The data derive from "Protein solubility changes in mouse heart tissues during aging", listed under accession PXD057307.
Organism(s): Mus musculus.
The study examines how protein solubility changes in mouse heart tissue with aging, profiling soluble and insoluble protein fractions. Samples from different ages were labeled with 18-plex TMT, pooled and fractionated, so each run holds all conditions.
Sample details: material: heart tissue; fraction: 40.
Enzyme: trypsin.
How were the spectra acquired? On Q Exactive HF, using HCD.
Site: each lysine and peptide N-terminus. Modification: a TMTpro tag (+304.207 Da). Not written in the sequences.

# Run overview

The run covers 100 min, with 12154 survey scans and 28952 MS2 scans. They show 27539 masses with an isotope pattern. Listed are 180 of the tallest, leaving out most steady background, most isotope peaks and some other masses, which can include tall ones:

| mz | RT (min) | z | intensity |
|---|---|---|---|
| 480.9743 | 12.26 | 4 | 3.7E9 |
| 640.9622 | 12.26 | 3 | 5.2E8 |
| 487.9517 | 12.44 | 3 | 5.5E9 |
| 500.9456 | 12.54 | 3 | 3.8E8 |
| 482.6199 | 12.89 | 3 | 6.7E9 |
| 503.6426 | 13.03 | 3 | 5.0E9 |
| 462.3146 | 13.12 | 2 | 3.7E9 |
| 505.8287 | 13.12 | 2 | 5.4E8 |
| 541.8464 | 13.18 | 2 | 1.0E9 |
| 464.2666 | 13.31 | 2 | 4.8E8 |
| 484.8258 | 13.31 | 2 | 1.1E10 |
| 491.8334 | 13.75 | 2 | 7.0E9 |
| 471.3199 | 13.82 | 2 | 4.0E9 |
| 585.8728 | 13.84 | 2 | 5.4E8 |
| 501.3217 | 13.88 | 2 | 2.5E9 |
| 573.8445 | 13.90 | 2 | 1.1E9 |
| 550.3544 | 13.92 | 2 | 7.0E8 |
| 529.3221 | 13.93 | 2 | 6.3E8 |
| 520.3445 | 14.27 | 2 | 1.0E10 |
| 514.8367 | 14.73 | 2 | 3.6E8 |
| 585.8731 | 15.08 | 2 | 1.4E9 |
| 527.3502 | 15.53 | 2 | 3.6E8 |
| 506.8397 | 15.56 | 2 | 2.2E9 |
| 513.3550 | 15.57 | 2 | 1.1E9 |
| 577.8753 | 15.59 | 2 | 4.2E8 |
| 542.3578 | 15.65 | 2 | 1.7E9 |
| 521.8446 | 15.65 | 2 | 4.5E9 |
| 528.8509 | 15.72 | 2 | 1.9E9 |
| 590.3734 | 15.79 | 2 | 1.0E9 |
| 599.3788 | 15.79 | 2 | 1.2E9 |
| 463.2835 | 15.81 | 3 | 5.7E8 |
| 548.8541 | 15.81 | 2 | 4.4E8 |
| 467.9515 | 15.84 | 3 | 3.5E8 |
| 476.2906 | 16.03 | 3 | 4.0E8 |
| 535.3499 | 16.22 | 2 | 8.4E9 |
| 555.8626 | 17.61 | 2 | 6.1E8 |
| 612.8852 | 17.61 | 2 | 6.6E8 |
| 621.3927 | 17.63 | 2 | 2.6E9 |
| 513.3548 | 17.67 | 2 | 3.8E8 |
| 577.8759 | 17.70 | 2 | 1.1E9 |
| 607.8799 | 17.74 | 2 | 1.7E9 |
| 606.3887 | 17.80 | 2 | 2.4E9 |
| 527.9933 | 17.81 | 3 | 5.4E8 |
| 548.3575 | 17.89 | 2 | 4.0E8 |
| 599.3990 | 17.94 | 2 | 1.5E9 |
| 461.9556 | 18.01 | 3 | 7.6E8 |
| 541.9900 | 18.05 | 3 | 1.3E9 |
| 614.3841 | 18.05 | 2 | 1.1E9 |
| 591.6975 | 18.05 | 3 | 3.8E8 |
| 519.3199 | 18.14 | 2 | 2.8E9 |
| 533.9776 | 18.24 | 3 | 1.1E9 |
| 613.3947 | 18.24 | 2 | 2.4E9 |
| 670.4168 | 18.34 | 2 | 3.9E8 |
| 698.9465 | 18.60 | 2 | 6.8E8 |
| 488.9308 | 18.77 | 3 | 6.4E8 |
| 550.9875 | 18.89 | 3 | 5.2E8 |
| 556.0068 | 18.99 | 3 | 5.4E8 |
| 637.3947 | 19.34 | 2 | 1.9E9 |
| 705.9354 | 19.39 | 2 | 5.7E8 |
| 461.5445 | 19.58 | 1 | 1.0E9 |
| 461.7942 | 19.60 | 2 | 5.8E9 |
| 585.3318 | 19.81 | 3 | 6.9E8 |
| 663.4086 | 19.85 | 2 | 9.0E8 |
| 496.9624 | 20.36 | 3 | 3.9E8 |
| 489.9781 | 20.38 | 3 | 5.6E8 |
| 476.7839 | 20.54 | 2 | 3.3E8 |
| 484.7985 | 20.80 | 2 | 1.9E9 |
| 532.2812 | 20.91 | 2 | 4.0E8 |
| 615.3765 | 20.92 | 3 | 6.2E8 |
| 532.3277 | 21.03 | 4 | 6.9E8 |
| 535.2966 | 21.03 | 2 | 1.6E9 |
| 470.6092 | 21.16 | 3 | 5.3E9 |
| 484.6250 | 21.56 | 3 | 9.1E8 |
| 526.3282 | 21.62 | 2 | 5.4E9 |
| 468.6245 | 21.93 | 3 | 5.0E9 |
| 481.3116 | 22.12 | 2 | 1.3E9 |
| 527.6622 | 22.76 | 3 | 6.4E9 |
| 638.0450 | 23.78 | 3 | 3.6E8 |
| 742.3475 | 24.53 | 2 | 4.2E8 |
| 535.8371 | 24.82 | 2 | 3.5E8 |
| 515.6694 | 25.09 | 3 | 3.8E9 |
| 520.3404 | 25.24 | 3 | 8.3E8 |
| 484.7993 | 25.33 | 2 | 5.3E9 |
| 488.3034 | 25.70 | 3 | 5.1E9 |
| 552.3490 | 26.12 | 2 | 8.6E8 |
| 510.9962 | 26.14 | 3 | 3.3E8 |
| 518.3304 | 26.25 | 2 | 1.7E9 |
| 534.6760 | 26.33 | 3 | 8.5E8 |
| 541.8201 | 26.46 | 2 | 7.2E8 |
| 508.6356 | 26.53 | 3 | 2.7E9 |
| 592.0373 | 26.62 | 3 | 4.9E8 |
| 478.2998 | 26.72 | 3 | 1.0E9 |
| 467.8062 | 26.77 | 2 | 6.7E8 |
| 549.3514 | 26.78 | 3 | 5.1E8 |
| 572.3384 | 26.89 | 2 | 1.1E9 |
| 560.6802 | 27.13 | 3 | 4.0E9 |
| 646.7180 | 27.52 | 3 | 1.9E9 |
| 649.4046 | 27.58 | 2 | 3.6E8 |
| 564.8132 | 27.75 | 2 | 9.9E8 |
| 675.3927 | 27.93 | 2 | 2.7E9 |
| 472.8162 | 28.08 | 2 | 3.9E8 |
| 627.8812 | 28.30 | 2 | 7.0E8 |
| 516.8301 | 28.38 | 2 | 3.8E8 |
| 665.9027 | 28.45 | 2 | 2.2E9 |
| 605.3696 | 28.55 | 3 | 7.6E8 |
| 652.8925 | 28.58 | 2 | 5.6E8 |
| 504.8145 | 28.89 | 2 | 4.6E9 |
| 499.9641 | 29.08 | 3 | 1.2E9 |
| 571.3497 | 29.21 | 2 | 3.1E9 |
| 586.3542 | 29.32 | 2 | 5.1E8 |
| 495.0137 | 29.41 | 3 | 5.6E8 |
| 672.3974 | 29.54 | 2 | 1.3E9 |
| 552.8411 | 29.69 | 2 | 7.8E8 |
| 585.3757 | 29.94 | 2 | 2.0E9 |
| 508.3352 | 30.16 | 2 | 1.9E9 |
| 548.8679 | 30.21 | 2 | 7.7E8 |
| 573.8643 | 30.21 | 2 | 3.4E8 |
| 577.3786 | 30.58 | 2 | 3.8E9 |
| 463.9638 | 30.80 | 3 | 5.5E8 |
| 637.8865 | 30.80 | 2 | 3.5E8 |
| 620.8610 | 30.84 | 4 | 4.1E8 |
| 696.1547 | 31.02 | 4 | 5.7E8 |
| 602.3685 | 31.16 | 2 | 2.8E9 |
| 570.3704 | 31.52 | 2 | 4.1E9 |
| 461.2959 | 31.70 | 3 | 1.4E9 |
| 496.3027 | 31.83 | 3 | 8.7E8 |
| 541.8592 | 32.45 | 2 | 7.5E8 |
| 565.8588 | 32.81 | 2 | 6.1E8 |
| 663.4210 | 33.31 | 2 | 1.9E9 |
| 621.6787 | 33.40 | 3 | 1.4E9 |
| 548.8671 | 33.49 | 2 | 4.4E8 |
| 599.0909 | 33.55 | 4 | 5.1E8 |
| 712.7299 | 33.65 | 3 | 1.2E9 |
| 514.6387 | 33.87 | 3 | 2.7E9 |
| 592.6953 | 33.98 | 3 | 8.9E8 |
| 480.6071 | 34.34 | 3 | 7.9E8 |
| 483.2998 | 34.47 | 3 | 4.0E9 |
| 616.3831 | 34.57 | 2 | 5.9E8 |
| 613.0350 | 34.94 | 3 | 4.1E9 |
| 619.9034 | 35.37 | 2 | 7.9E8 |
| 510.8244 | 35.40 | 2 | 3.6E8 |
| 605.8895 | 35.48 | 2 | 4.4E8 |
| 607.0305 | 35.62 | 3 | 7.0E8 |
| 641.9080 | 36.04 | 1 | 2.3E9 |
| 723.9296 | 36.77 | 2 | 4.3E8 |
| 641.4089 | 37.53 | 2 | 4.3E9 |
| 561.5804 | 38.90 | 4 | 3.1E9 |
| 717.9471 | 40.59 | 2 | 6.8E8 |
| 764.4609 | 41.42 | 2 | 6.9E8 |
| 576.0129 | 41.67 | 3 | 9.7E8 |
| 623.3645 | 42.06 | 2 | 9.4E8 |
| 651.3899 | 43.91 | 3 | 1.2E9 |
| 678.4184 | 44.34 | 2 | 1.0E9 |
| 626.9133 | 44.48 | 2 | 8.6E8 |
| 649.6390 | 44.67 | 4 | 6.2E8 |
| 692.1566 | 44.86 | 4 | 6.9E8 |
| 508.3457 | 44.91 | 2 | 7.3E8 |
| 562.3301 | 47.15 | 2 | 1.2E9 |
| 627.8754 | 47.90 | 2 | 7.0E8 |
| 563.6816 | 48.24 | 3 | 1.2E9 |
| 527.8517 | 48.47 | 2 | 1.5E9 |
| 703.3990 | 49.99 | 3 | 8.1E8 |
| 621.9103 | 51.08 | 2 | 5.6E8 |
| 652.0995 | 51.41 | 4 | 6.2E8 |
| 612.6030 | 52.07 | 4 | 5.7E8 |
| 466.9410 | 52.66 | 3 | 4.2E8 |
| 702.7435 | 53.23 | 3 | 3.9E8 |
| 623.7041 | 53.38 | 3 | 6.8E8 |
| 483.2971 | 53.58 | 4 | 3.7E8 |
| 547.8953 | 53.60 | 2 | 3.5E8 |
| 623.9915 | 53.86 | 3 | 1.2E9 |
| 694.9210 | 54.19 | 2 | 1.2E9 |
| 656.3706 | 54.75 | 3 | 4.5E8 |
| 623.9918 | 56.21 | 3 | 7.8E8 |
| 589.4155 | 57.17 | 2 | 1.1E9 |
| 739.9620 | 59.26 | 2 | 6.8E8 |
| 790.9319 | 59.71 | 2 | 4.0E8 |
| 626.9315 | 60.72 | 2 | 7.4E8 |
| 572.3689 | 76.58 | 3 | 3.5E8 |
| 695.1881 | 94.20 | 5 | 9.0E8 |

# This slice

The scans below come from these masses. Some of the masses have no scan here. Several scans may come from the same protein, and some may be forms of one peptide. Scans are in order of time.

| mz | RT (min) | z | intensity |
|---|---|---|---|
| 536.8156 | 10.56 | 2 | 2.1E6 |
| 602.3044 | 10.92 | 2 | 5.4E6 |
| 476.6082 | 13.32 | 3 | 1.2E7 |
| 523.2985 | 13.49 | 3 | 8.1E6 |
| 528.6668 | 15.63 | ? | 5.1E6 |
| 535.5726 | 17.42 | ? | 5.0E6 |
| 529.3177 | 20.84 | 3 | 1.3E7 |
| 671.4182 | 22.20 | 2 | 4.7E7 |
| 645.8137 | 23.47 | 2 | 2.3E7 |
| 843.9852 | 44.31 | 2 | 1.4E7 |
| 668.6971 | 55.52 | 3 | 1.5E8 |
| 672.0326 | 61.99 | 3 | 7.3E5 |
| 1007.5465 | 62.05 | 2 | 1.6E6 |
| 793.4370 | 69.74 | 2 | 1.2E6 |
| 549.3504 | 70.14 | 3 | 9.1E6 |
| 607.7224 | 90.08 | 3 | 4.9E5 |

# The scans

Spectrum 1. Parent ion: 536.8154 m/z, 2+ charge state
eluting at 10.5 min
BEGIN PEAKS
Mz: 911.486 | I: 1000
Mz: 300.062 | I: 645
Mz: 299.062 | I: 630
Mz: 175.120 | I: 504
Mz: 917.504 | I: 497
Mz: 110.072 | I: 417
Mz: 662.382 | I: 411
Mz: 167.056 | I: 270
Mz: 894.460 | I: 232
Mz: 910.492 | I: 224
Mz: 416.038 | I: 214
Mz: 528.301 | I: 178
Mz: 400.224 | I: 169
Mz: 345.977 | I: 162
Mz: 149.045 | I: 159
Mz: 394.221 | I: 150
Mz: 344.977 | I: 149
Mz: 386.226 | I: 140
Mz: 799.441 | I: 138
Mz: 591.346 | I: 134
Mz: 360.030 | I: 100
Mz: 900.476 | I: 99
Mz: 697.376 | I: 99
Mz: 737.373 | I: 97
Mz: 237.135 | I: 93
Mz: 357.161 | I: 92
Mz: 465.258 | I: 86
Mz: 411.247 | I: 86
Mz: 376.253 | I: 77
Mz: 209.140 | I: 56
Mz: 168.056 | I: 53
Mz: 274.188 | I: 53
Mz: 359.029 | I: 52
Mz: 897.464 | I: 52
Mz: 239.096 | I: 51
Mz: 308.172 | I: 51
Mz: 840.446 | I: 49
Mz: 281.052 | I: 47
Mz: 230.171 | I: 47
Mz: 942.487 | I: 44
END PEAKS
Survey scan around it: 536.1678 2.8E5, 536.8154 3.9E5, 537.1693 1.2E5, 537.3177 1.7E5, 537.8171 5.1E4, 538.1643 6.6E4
Ranked matches:
#1 ASQAHVR: 0.95
What each peak is:
| m/z | ion |
|---|---|
| 110.072 | imm(H) |
| 175.120 | y1 |
| 274.188 | y2 |
| 308.172 | internal AHV |
| 376.253 | b1 |
| 394.221 | y3-NH3 |
| 400.224 | b5^2 |
| 411.247 | y3 |
| 465.258 | y4-NH3 |
| 528.301 | p-NH3^2 |
| 591.346 | b3 |
| 662.382 | b4 |
| 697.376 | y6 |
| 799.441 | b5 |

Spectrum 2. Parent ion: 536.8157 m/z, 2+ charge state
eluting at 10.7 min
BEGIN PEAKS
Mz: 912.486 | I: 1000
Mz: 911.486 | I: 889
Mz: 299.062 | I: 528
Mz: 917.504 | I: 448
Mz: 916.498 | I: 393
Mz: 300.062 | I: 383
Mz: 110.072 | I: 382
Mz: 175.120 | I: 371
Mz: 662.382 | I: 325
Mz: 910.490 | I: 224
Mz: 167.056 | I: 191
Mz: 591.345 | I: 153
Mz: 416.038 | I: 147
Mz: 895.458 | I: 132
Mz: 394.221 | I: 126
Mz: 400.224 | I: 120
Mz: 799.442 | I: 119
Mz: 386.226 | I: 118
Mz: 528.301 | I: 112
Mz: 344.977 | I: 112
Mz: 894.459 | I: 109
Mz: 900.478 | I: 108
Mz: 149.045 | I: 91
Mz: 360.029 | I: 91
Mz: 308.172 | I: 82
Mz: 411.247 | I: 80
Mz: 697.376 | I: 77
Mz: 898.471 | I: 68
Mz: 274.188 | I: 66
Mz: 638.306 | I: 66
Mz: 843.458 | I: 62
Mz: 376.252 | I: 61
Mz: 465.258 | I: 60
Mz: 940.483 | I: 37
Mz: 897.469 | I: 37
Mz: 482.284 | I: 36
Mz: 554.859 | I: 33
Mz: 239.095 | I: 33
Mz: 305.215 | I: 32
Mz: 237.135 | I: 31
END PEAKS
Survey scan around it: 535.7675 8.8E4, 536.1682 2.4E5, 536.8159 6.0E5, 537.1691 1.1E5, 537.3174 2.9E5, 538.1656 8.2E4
Same precursor as scan 1 and at about the same time. Shared peaks include scan 1's b3, b4, b5, b5^2, y1, y2, y3 and y6.
Ranked matches:
#1 ASQAHVR: 0.99
What each peak is:
| m/z | ion |
|---|---|
| 110.072 | imm(H) |
| 175.120 | y1 |
| 274.188 | y2 |
| 305.215 | tag ion |
| 308.172 | internal AHV |
| 376.252 | b1 |
| 394.221 | y3-NH3 |
| 400.224 | b5^2 |
| 411.247 | y3 |
| 465.258 | y4-NH3 |
| 482.284 | y4 |
| 528.301 | p-NH3^2 |
| 591.345 | b3 |
| 662.382 | b4 |
| 697.376 | y6 |
| 799.442 | b5 |

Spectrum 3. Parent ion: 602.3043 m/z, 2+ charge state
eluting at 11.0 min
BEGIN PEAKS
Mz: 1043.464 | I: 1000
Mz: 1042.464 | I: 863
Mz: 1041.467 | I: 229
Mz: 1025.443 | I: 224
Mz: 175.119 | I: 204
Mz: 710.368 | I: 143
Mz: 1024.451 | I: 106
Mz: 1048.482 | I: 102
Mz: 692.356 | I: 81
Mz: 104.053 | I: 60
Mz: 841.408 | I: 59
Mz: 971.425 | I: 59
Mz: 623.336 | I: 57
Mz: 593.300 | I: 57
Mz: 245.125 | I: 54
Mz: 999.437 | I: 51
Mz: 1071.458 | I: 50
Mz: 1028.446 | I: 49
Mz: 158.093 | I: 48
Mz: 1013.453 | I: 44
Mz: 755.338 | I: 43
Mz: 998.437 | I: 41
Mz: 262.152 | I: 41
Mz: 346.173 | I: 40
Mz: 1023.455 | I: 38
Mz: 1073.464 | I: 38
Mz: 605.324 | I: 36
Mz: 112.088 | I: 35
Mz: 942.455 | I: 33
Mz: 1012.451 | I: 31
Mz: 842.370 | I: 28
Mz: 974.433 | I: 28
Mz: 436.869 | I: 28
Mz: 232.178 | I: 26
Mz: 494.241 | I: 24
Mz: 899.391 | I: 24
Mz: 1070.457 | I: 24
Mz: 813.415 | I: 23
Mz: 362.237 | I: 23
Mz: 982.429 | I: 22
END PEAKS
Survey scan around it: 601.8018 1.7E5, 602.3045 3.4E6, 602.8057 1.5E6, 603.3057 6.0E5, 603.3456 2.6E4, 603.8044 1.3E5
Ranked matches:
#1 GSSSSMTSR: 0.99
What each peak is:
| m/z | ion |
|---|---|
| 104.053 | imm(M) |
| 112.088 | imm(R-NH3) |
| 158.093 | y1-NH3 |
| 175.119 | y1 |
| 245.125 | y2-NH3 |
| 262.152 | y2 |
| 346.173 | y3-NH3 |
| 362.237 | b1 |
| 494.241 | y4 |
| 593.300 | p-H2O^2 |
| 605.324 | b4-H2O |
| 623.336 | b4 |
| 692.356 | b5-H2O |
| 710.368 | b5 |
| 755.338 | y7 |
| 813.415 | a6 |
| 841.408 | b6 |
| 842.370 | y8 |
| 942.455 | b7 |

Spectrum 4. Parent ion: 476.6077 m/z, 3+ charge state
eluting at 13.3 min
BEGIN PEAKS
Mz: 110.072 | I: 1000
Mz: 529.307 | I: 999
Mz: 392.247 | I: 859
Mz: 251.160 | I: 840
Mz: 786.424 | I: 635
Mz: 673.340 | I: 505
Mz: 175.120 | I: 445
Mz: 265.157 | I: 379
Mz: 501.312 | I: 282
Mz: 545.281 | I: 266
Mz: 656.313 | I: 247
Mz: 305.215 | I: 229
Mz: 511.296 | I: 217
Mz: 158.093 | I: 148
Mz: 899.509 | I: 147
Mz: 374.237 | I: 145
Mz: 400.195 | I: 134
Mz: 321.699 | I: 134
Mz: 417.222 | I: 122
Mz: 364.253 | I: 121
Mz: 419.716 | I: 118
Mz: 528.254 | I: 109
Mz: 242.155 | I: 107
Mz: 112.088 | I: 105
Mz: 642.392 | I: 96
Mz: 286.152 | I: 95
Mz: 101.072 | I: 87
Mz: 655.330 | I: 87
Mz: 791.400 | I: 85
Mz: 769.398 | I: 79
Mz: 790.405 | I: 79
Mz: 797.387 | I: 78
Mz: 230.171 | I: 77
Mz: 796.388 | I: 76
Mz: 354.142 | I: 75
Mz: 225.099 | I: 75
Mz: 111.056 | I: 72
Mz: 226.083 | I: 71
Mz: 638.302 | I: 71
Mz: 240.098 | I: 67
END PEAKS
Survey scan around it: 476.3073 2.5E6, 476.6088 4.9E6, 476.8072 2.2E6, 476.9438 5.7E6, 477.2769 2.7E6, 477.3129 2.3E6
Ranked matches:
#1 SHLLQQNQR: 0.99
What each peak is:
| m/z | ion |
|---|---|
| 101.072 | imm(Q) |
| 110.072 | imm(H) |
| 112.088 | imm(R-NH3) |
| 158.093 | y1-NH3 |
| 175.120 | y1 |
| 265.157 | b2^2 |
| 286.152 | y2-NH3 |
| 305.215 | tag ion |
| 321.699 | b3^2 |
| 364.253 | a1 |
| 392.247 | b1 |
| 400.195 | y3-NH3 |
| 417.222 | y3 |
| 501.312 | a2 |
| 511.296 | b2-H2O |
| 528.254 | y4-NH3 |
| 529.307 | b2 |
| 545.281 | y4 |
| 642.392 | b3 |
| 656.313 | y5-NH3 |
| 673.340 | y5 |
| 769.398 | y6-NH3 |
| 786.424 | y6 |
| 899.509 | y7 |

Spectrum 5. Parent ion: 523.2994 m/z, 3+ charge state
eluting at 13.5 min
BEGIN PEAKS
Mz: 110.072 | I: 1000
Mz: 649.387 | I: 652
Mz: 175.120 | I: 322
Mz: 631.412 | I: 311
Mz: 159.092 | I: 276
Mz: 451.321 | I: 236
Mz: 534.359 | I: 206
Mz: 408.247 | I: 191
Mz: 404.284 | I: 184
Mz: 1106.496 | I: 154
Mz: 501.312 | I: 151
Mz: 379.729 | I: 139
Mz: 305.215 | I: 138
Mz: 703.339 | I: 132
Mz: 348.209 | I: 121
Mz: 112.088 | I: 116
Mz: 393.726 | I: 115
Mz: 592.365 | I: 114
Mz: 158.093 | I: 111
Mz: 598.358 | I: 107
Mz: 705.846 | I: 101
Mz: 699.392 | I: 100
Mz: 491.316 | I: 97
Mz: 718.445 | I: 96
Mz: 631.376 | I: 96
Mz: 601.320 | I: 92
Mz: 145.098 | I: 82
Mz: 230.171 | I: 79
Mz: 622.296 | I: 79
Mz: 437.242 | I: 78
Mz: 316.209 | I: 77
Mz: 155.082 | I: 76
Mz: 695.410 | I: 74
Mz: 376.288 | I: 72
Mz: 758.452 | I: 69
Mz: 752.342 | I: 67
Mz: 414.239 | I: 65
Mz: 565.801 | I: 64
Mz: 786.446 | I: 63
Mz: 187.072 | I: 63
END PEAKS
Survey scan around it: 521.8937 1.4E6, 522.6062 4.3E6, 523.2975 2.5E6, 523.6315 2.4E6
Ranked matches:
#1 VSTGHSPM(ox)K: 0.99
What each peak is:
| m/z | ion |
|---|---|
| 110.072 | imm(H) |
| 305.215 | tag ion |
| 316.209 | y3-CH4SO^2 |
| 348.209 | y3^2 |
| 376.288 | a1 |
| 393.726 | b5^2 |
| 404.284 | b1 |
| 437.242 | b6^2 |
| 451.321 | y1 |
| 491.316 | b2 |
| 534.359 | y2-CH4SO |
| 592.365 | b3 |
| 598.358 | y2 |
| 631.376 | b4-H2O |
| 631.412 | y3-CH4SO |
| 649.387 | b4 |
| 695.410 | y3 |
| 718.445 | y4-CH4SO |
| 758.452 | a5 |
| 786.446 | b5 |

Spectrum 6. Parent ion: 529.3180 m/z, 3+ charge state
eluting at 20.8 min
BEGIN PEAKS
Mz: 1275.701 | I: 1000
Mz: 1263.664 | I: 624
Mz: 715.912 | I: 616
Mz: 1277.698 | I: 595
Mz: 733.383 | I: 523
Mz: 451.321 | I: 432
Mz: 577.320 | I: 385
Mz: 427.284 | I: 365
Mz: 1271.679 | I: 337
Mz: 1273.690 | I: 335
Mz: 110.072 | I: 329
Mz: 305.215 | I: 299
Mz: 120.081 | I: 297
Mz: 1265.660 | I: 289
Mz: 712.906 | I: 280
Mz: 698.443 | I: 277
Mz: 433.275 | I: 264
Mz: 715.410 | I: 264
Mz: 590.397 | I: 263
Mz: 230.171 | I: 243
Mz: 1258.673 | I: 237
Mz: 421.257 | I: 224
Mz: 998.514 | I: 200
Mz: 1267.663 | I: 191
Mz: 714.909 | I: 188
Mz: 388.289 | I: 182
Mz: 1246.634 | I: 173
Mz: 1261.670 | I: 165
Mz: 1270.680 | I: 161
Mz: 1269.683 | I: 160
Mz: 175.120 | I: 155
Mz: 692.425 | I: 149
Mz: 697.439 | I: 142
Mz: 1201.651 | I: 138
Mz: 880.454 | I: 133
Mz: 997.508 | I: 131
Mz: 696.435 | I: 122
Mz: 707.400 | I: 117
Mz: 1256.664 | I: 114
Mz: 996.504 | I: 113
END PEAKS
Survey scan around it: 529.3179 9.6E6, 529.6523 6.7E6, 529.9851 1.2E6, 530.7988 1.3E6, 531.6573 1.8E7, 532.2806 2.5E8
Ranked matches:
#1 QQGDFVRK: 0.98
What each peak is:
| m/z | ion |
|---|---|
| 120.081 | imm(F) |
| 305.215 | tag ion |
| 427.284 | y4^2 |
| 433.275 | b1 |
| 451.321 | y1 |
| 590.397 | y2-NH3 |
| 733.383 | b4 |
| 880.454 | b5 |

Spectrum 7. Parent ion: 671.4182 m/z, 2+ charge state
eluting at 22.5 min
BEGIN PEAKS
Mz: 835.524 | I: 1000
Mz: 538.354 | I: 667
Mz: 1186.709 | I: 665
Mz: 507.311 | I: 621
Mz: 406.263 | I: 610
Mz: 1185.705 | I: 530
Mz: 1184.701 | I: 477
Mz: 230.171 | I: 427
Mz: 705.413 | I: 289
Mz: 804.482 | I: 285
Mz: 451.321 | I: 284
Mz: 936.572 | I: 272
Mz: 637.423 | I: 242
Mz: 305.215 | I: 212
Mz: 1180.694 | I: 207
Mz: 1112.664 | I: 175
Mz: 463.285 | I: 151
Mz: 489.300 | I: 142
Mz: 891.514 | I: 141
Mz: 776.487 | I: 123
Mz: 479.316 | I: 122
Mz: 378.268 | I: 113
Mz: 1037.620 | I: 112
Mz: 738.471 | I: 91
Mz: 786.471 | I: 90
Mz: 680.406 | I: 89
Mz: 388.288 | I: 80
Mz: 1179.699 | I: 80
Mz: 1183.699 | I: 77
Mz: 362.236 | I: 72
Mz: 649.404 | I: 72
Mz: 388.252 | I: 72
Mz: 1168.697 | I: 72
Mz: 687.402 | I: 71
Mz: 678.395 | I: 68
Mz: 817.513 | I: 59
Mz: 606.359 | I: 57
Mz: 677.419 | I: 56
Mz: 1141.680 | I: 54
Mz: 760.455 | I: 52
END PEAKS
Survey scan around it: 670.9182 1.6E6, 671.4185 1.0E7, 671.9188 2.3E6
Ranked matches:
#1 TTPTVSK: 0.99
What each peak is:
| m/z | ion |
|---|---|
| 305.215 | tag ion |
| 378.268 | a1 |
| 406.263 | b1 |
| 451.321 | y1 |
| 479.316 | a2 |
| 489.300 | b2-H2O |
| 507.311 | b2 |
| 538.354 | y2 |
| 637.423 | y3 |
| 677.419 | a4 |
| 687.402 | b4-H2O |
| 705.413 | b4 |
| 738.471 | y4 |
| 776.487 | a5 |
| 786.471 | b5-H2O |
| 804.482 | b5 |
| 817.513 | y5-H2O |
| 835.524 | y5 |
| 891.514 | b6 |
| 936.572 | y6 |

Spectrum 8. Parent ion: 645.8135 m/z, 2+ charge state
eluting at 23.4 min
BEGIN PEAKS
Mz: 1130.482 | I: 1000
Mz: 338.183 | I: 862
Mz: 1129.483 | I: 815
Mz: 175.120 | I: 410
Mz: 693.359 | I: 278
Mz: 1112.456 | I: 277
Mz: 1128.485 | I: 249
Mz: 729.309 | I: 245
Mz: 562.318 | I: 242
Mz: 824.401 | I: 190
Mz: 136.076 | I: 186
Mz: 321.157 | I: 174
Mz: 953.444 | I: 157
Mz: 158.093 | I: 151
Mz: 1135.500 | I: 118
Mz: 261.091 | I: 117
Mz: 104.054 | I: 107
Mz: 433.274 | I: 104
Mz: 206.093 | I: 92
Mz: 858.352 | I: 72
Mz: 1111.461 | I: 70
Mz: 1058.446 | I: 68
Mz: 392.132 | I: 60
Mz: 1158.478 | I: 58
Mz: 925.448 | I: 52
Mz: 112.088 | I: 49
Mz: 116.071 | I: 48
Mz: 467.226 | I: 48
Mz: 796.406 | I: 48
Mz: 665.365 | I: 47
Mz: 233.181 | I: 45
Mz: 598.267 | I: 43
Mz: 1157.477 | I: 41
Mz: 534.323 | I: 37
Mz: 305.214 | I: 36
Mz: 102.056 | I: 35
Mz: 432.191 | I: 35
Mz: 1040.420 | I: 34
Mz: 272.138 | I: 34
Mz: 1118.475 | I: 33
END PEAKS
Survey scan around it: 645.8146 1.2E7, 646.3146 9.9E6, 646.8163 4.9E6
Ranked matches:
#1 QEMMEYR: 0.99
What each peak is:
| m/z | ion |
|---|---|
| 102.056 | imm(E) |
| 104.054 | imm(M) |
| 112.088 | imm(R-NH3) |
| 136.076 | imm(Y) |
| 158.093 | y1-NH3 |
| 175.120 | y1 |
| 261.091 | internal EM |
| 305.214 | tag ion |
| 321.157 | y2-NH3 |
| 338.183 | y2 |
| 392.132 | internal EMM |
| 433.274 | b1 |
| 467.226 | y3 |
| 534.323 | a2 |
| 562.318 | b2 |
| 598.267 | y4 |
| 665.365 | a3 |
| 693.359 | b3 |
| 729.309 | y5 |
| 796.406 | a4 |
| 824.401 | b4 |
| 858.352 | y6 |
| 925.448 | a5 |
| 953.444 | b5 |

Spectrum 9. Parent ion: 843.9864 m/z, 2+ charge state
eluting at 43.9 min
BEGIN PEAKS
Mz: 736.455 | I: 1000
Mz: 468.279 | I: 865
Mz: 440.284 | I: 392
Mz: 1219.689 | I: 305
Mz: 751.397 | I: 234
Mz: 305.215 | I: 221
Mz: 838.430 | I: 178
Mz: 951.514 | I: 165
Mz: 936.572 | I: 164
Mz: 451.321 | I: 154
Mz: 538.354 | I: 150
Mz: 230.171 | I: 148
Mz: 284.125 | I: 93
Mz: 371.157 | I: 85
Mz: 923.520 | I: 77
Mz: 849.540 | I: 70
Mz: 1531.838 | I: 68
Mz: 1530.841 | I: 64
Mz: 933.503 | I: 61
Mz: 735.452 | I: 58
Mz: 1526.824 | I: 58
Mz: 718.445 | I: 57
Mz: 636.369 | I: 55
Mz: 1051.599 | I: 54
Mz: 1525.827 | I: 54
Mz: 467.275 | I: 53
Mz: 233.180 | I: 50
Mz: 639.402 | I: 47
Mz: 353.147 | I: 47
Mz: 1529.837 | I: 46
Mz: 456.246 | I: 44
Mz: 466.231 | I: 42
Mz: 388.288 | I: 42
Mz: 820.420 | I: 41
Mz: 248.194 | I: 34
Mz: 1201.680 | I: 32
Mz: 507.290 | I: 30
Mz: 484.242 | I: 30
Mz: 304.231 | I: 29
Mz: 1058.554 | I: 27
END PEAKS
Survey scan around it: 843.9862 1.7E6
Ranked matches:
#1 YPADSLPTSK: 0.99
What each peak is:
| m/z | ion |
|---|---|
| 284.125 | internal PAD |
| 305.215 | tag ion |
| 371.157 | internal PADS |
| 440.284 | a1 |
| 451.321 | y1 |
| 468.279 | b1 |
| 484.242 | internal PADSL |
| 538.354 | y2 |
| 636.369 | b3 |
| 639.402 | y3 |
| 718.445 | y4-H2O |
| 736.455 | y4 |
| 751.397 | b4 |
| 820.420 | b5-H2O |
| 838.430 | b5 |
| 849.540 | y5 |
| 923.520 | a6 |
| 933.503 | b6-H2O |
| 936.572 | y6 |
| 951.514 | b6 |
| 1051.599 | y7 |
| 1201.680 | y9-H2O |
| 1219.689 | y9 |

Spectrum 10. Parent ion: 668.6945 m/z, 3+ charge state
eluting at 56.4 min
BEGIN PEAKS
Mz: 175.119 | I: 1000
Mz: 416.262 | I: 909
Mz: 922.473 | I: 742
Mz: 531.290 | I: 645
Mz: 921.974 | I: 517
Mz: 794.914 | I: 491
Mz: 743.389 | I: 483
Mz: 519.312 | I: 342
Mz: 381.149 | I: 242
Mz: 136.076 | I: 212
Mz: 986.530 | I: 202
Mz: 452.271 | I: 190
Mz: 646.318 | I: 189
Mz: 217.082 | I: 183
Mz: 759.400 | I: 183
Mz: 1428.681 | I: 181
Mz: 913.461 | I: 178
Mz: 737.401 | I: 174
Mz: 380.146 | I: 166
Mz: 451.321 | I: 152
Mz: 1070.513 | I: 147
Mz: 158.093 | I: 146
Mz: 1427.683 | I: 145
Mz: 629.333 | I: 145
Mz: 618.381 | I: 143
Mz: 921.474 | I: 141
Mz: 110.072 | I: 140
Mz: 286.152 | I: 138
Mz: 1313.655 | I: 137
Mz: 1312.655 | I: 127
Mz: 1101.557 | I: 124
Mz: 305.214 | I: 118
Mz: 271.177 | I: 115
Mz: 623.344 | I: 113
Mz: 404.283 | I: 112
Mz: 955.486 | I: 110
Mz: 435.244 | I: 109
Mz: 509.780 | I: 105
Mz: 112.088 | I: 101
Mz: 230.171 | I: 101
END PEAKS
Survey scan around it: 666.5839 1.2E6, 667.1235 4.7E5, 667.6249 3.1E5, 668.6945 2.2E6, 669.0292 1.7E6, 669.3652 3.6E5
Ranked matches:
#1 VDVERDNLIDDLQR: 0.99
What each peak is:
| m/z | ion |
|---|---|
| 112.088 | imm(R-NH3) |
| 158.093 | y1-NH3 |
| 175.119 | y1 |
| 286.152 | y2-NH3 |
| 305.214 | tag ion |
| 404.283 | b1 |
| 416.262 | y3 |
| 452.271 | b5^2 |
| 509.780 | b6^2 |
| 519.312 | b2 |
| 531.290 | y4 |
| 618.381 | b3 |
| 623.344 | b8^2 |
| 629.333 | y10^2 |
| 646.318 | y5 |
| 737.401 | b10^2 |
| 743.389 | y12^2 |
| 759.400 | y6 |
| 794.914 | b11^2 |
| 986.530 | y8 |
| 1101.557 | y9 |

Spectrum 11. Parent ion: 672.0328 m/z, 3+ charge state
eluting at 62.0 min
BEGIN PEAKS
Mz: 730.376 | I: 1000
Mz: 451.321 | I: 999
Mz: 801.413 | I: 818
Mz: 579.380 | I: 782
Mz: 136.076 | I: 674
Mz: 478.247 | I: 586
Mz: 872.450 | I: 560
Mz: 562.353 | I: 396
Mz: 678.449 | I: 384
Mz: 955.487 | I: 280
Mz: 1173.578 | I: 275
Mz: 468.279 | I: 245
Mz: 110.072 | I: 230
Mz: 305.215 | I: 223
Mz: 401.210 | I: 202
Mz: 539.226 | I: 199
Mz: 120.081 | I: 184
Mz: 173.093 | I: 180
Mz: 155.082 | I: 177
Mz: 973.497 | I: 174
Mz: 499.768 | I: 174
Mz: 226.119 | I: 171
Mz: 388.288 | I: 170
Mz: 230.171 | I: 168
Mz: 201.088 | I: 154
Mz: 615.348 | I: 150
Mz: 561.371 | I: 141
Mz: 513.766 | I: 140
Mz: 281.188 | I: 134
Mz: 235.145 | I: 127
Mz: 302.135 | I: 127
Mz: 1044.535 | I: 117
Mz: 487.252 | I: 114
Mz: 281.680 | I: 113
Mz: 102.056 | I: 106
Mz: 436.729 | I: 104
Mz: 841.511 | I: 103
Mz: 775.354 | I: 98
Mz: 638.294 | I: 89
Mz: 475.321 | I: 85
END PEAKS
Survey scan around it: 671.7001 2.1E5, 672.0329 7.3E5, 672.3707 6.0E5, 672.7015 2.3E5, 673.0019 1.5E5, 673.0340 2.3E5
Ranked matches:
#1 YFDAATAEYVQK: 0.99
What each peak is:
| m/z | ion |
|---|---|
| 102.056 | imm(E) |
| 120.081 | imm(F) |
| 136.076 | imm(Y) |
| 155.082 | internal AT-H2O |
| 173.093 | internal AT |
| 201.088 | internal AE |
| 281.680 | y2-NH3^2 |
| 302.135 | internal TAE |
| 305.215 | tag ion |
| 451.321 | y1 |
| 468.279 | b1 |
| 561.371 | y2-H2O |
| 562.353 | y2-NH3 |
| 579.380 | y2 |
| 615.348 | b2 |
| 678.449 | y3 |
| 730.376 | b3 |
| 801.413 | b4 |
| 841.511 | y4 |
| 872.450 | b5 |
| 955.487 | b6-H2O |
| 973.497 | b6 |
| 1044.535 | b7 |
| 1173.578 | b8 |

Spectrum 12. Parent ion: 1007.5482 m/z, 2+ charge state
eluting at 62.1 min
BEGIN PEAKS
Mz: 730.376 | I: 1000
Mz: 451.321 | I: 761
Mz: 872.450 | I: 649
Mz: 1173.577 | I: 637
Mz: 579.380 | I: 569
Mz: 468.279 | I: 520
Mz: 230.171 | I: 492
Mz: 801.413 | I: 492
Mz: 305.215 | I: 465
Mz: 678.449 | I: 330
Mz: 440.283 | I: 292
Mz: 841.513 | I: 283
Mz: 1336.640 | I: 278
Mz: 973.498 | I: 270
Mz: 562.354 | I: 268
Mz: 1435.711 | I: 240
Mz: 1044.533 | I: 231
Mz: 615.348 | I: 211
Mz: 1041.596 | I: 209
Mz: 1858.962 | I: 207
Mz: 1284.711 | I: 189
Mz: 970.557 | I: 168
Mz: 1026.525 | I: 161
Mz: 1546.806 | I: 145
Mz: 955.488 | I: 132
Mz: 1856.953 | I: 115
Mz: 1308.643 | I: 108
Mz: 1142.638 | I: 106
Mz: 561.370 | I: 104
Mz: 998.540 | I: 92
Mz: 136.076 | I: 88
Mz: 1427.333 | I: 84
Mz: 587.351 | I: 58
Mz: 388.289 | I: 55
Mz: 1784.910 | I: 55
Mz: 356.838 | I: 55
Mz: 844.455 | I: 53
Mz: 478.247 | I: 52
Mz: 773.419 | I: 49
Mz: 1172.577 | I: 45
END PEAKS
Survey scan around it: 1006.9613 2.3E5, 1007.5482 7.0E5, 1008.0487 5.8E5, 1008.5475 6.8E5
Same neutral mass as scan 11, at another charge and at about the same time. Shared peaks include scan 11's b5, b6, b7, b8, y1, y2, y3 and y4.
Ranked matches:
#1 YFDAATAEYVQK: 0.99
What each peak is:
| m/z | ion |
|---|---|
| 136.076 | imm(Y) |
| 305.215 | tag ion |
| 440.283 | a1 |
| 451.321 | y1 |
| 468.279 | b1 |
| 561.370 | y2-H2O |
| 562.354 | y2-NH3 |
| 579.380 | y2 |
| 587.351 | a2 |
| 615.348 | b2 |
| 678.449 | y3 |
| 730.376 | b3 |
| 773.419 | a4 |
| 801.413 | b4 |
| 841.513 | y4 |
| 844.455 | a5 |
| 872.450 | b5 |
| 955.488 | b6-H2O |
| 970.557 | y5 |
| 973.498 | b6 |
| 998.540 | p-H2O^2 |
| 1026.525 | b7-H2O |
| 1041.596 | y6 |
| 1044.533 | b7 |
| 1142.638 | y7 |
| 1173.577 | b8 |
| 1284.711 | y9 |
| 1308.643 | a9 |
| 1336.640 | b9 |
| 1435.711 | b10 |
| 1546.806 | y11 |

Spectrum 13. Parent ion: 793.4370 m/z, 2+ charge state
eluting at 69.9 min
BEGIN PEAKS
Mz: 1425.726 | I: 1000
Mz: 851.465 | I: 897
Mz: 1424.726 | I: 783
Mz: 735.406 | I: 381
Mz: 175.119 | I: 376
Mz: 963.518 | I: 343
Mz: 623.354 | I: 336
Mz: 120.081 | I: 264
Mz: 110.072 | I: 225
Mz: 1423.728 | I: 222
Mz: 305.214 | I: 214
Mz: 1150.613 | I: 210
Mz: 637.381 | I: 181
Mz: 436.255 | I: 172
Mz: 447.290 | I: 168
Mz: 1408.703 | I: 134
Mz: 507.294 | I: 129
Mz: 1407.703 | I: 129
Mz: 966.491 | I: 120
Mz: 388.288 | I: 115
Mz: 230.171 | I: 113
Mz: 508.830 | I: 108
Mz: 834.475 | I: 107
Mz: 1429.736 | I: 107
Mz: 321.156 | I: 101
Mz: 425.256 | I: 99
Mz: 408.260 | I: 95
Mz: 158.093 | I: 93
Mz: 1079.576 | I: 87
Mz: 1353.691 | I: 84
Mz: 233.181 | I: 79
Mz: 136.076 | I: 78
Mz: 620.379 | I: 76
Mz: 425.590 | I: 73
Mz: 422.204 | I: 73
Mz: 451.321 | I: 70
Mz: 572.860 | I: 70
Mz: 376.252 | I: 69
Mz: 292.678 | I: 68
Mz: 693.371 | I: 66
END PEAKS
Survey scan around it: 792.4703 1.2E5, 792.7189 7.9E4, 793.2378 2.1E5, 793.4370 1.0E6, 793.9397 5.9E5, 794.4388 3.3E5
Ranked matches:
#1 MALDVEIATYR: 0.99
What each peak is:
| m/z | ion |
|---|---|
| 136.076 | imm(Y) |
| 158.093 | y1-NH3 |
| 175.119 | y1 |
| 305.214 | tag ion |
| 321.156 | y2-NH3 |
| 408.260 | a1 |
| 422.204 | y3-NH3 |
| 436.255 | b1 |
| 507.294 | b2 |
| 620.379 | b3 |
| 623.354 | y5 |
| 735.406 | b4 |
| 834.475 | b5 |
| 851.465 | y7 |
| 963.518 | b6 |
| 966.491 | y8 |
| 1079.576 | y9 |
| 1150.613 | y10 |

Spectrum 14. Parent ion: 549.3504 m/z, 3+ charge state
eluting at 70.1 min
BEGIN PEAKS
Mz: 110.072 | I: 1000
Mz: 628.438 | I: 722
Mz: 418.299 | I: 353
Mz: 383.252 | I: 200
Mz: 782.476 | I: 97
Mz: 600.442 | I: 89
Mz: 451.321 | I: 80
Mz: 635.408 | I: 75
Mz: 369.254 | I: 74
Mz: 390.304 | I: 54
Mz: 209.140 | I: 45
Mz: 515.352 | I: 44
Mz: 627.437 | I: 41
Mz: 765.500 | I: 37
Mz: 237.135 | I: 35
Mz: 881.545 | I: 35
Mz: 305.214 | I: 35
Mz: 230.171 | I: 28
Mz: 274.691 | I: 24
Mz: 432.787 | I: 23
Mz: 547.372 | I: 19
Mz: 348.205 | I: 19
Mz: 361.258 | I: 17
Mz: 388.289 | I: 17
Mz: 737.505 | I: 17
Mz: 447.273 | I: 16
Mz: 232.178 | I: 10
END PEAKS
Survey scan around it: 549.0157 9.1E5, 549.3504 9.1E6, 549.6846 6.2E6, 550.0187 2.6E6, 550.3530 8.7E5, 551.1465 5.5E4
Ranked matches:
#1 IPLHVFSPK: 0.99
What each peak is:
| m/z | ion |
|---|---|
| 110.072 | imm(H) |
| 209.140 | internal HV-CO |
| 237.135 | internal HV |
| 274.691 | y2^2 |
| 305.214 | tag ion |
| 348.205 | internal PLH |
| 383.252 | b4^2 |
| 390.304 | a1 |
| 418.299 | b1 |
| 432.787 | b5^2 |
| 447.273 | internal PLHV |
| 451.321 | y1 |
| 515.352 | b2 |
| 600.442 | a3 |
| 628.438 | b3 |
| 635.408 | y3 |
| 737.505 | a4 |
| 765.500 | b4 |
| 782.476 | y4 |
| 881.545 | y5 |

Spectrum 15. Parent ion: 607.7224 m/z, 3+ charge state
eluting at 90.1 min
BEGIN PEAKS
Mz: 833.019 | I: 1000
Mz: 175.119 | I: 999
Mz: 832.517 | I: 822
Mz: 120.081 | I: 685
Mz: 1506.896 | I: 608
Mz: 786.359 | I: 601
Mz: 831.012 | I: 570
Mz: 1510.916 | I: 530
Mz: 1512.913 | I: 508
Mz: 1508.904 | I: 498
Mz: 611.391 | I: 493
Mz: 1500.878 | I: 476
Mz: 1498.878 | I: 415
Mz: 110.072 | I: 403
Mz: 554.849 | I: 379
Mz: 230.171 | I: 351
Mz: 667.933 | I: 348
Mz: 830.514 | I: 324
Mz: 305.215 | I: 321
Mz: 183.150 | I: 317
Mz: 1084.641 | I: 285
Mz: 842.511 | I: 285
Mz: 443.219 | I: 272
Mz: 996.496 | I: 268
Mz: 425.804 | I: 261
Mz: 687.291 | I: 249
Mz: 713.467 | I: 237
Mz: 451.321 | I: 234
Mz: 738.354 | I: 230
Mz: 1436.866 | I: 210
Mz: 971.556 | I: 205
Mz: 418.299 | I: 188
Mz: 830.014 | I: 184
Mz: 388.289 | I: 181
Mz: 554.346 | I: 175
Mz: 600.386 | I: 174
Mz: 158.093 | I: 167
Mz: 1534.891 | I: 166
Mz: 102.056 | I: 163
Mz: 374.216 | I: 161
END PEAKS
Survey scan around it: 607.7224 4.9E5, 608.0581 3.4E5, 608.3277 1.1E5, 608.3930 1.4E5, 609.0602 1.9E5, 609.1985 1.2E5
Ranked matches:
#1 KLEELLLGAAR: 0.99
What each peak is:
| m/z | ion |
|---|---|
| 102.056 | imm(E) |
| 158.093 | y1-NH3 |
| 175.119 | y1 |
| 305.215 | tag ion |
| 374.216 | y4 |
| 425.804 | b2^2 |
| 554.849 | b4^2 |
| 600.386 | y6 |
| 611.391 | b5^2 |
| 667.933 | b6^2 |
| 713.467 | y7 |
| 842.511 | y8 |
| 971.556 | y9 |
| 1084.641 | y10 |

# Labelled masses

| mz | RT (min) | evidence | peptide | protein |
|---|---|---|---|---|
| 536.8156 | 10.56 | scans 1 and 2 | ASQAHVR | Pdlim5 (or a close relative) |
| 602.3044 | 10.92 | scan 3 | GSSSSMTSR | Des |
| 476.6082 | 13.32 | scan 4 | SHLLQQNQR | Tsc1 |
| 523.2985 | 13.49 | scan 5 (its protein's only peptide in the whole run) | VSTGHSPM(ox)K | Tecrl (rests on one peptide) |
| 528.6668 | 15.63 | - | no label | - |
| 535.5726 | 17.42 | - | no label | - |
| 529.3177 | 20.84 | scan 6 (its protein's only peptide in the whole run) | QQGDFVRK | Gars1 (rests on one peptide) |
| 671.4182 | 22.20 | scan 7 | TTPTVSK | Map4 |
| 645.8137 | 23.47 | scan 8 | QEMMEYR | Des |
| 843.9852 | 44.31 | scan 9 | YPADSLPTSK | Lclat1 |
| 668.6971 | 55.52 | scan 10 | VDVERDNLIDDLQR | Des |
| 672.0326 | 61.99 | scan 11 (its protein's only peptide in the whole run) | YFDAATAEYVQK | Fbp2 (rests on one peptide) |
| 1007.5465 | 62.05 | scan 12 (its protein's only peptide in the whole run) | YFDAATAEYVQK | Fbp2 (rests on one peptide) |
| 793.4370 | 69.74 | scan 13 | MALDVEIATYR | Des |
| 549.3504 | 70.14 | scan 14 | IPLHVFSPK | Pdlim5 (or a close relative) |
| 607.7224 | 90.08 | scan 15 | KLEELLLGAAR | Osbpl1a |

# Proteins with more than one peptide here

- Scans 1, 2 and 14: 2 peptides of Isoform 3 of PDZ and LIM domain protein 5 (Pdlim5, Q8CI51-3). These scans cover residues 39-45 and 212-220 of its 239 residues. Each could also come from a close relative.
- Scans 3, 8, 10 and 13: 4 peptides of Desmin (Des, P31001). These scans cover residues 44-52, 175-188, 318-324 and 395-405 of its 469 residues.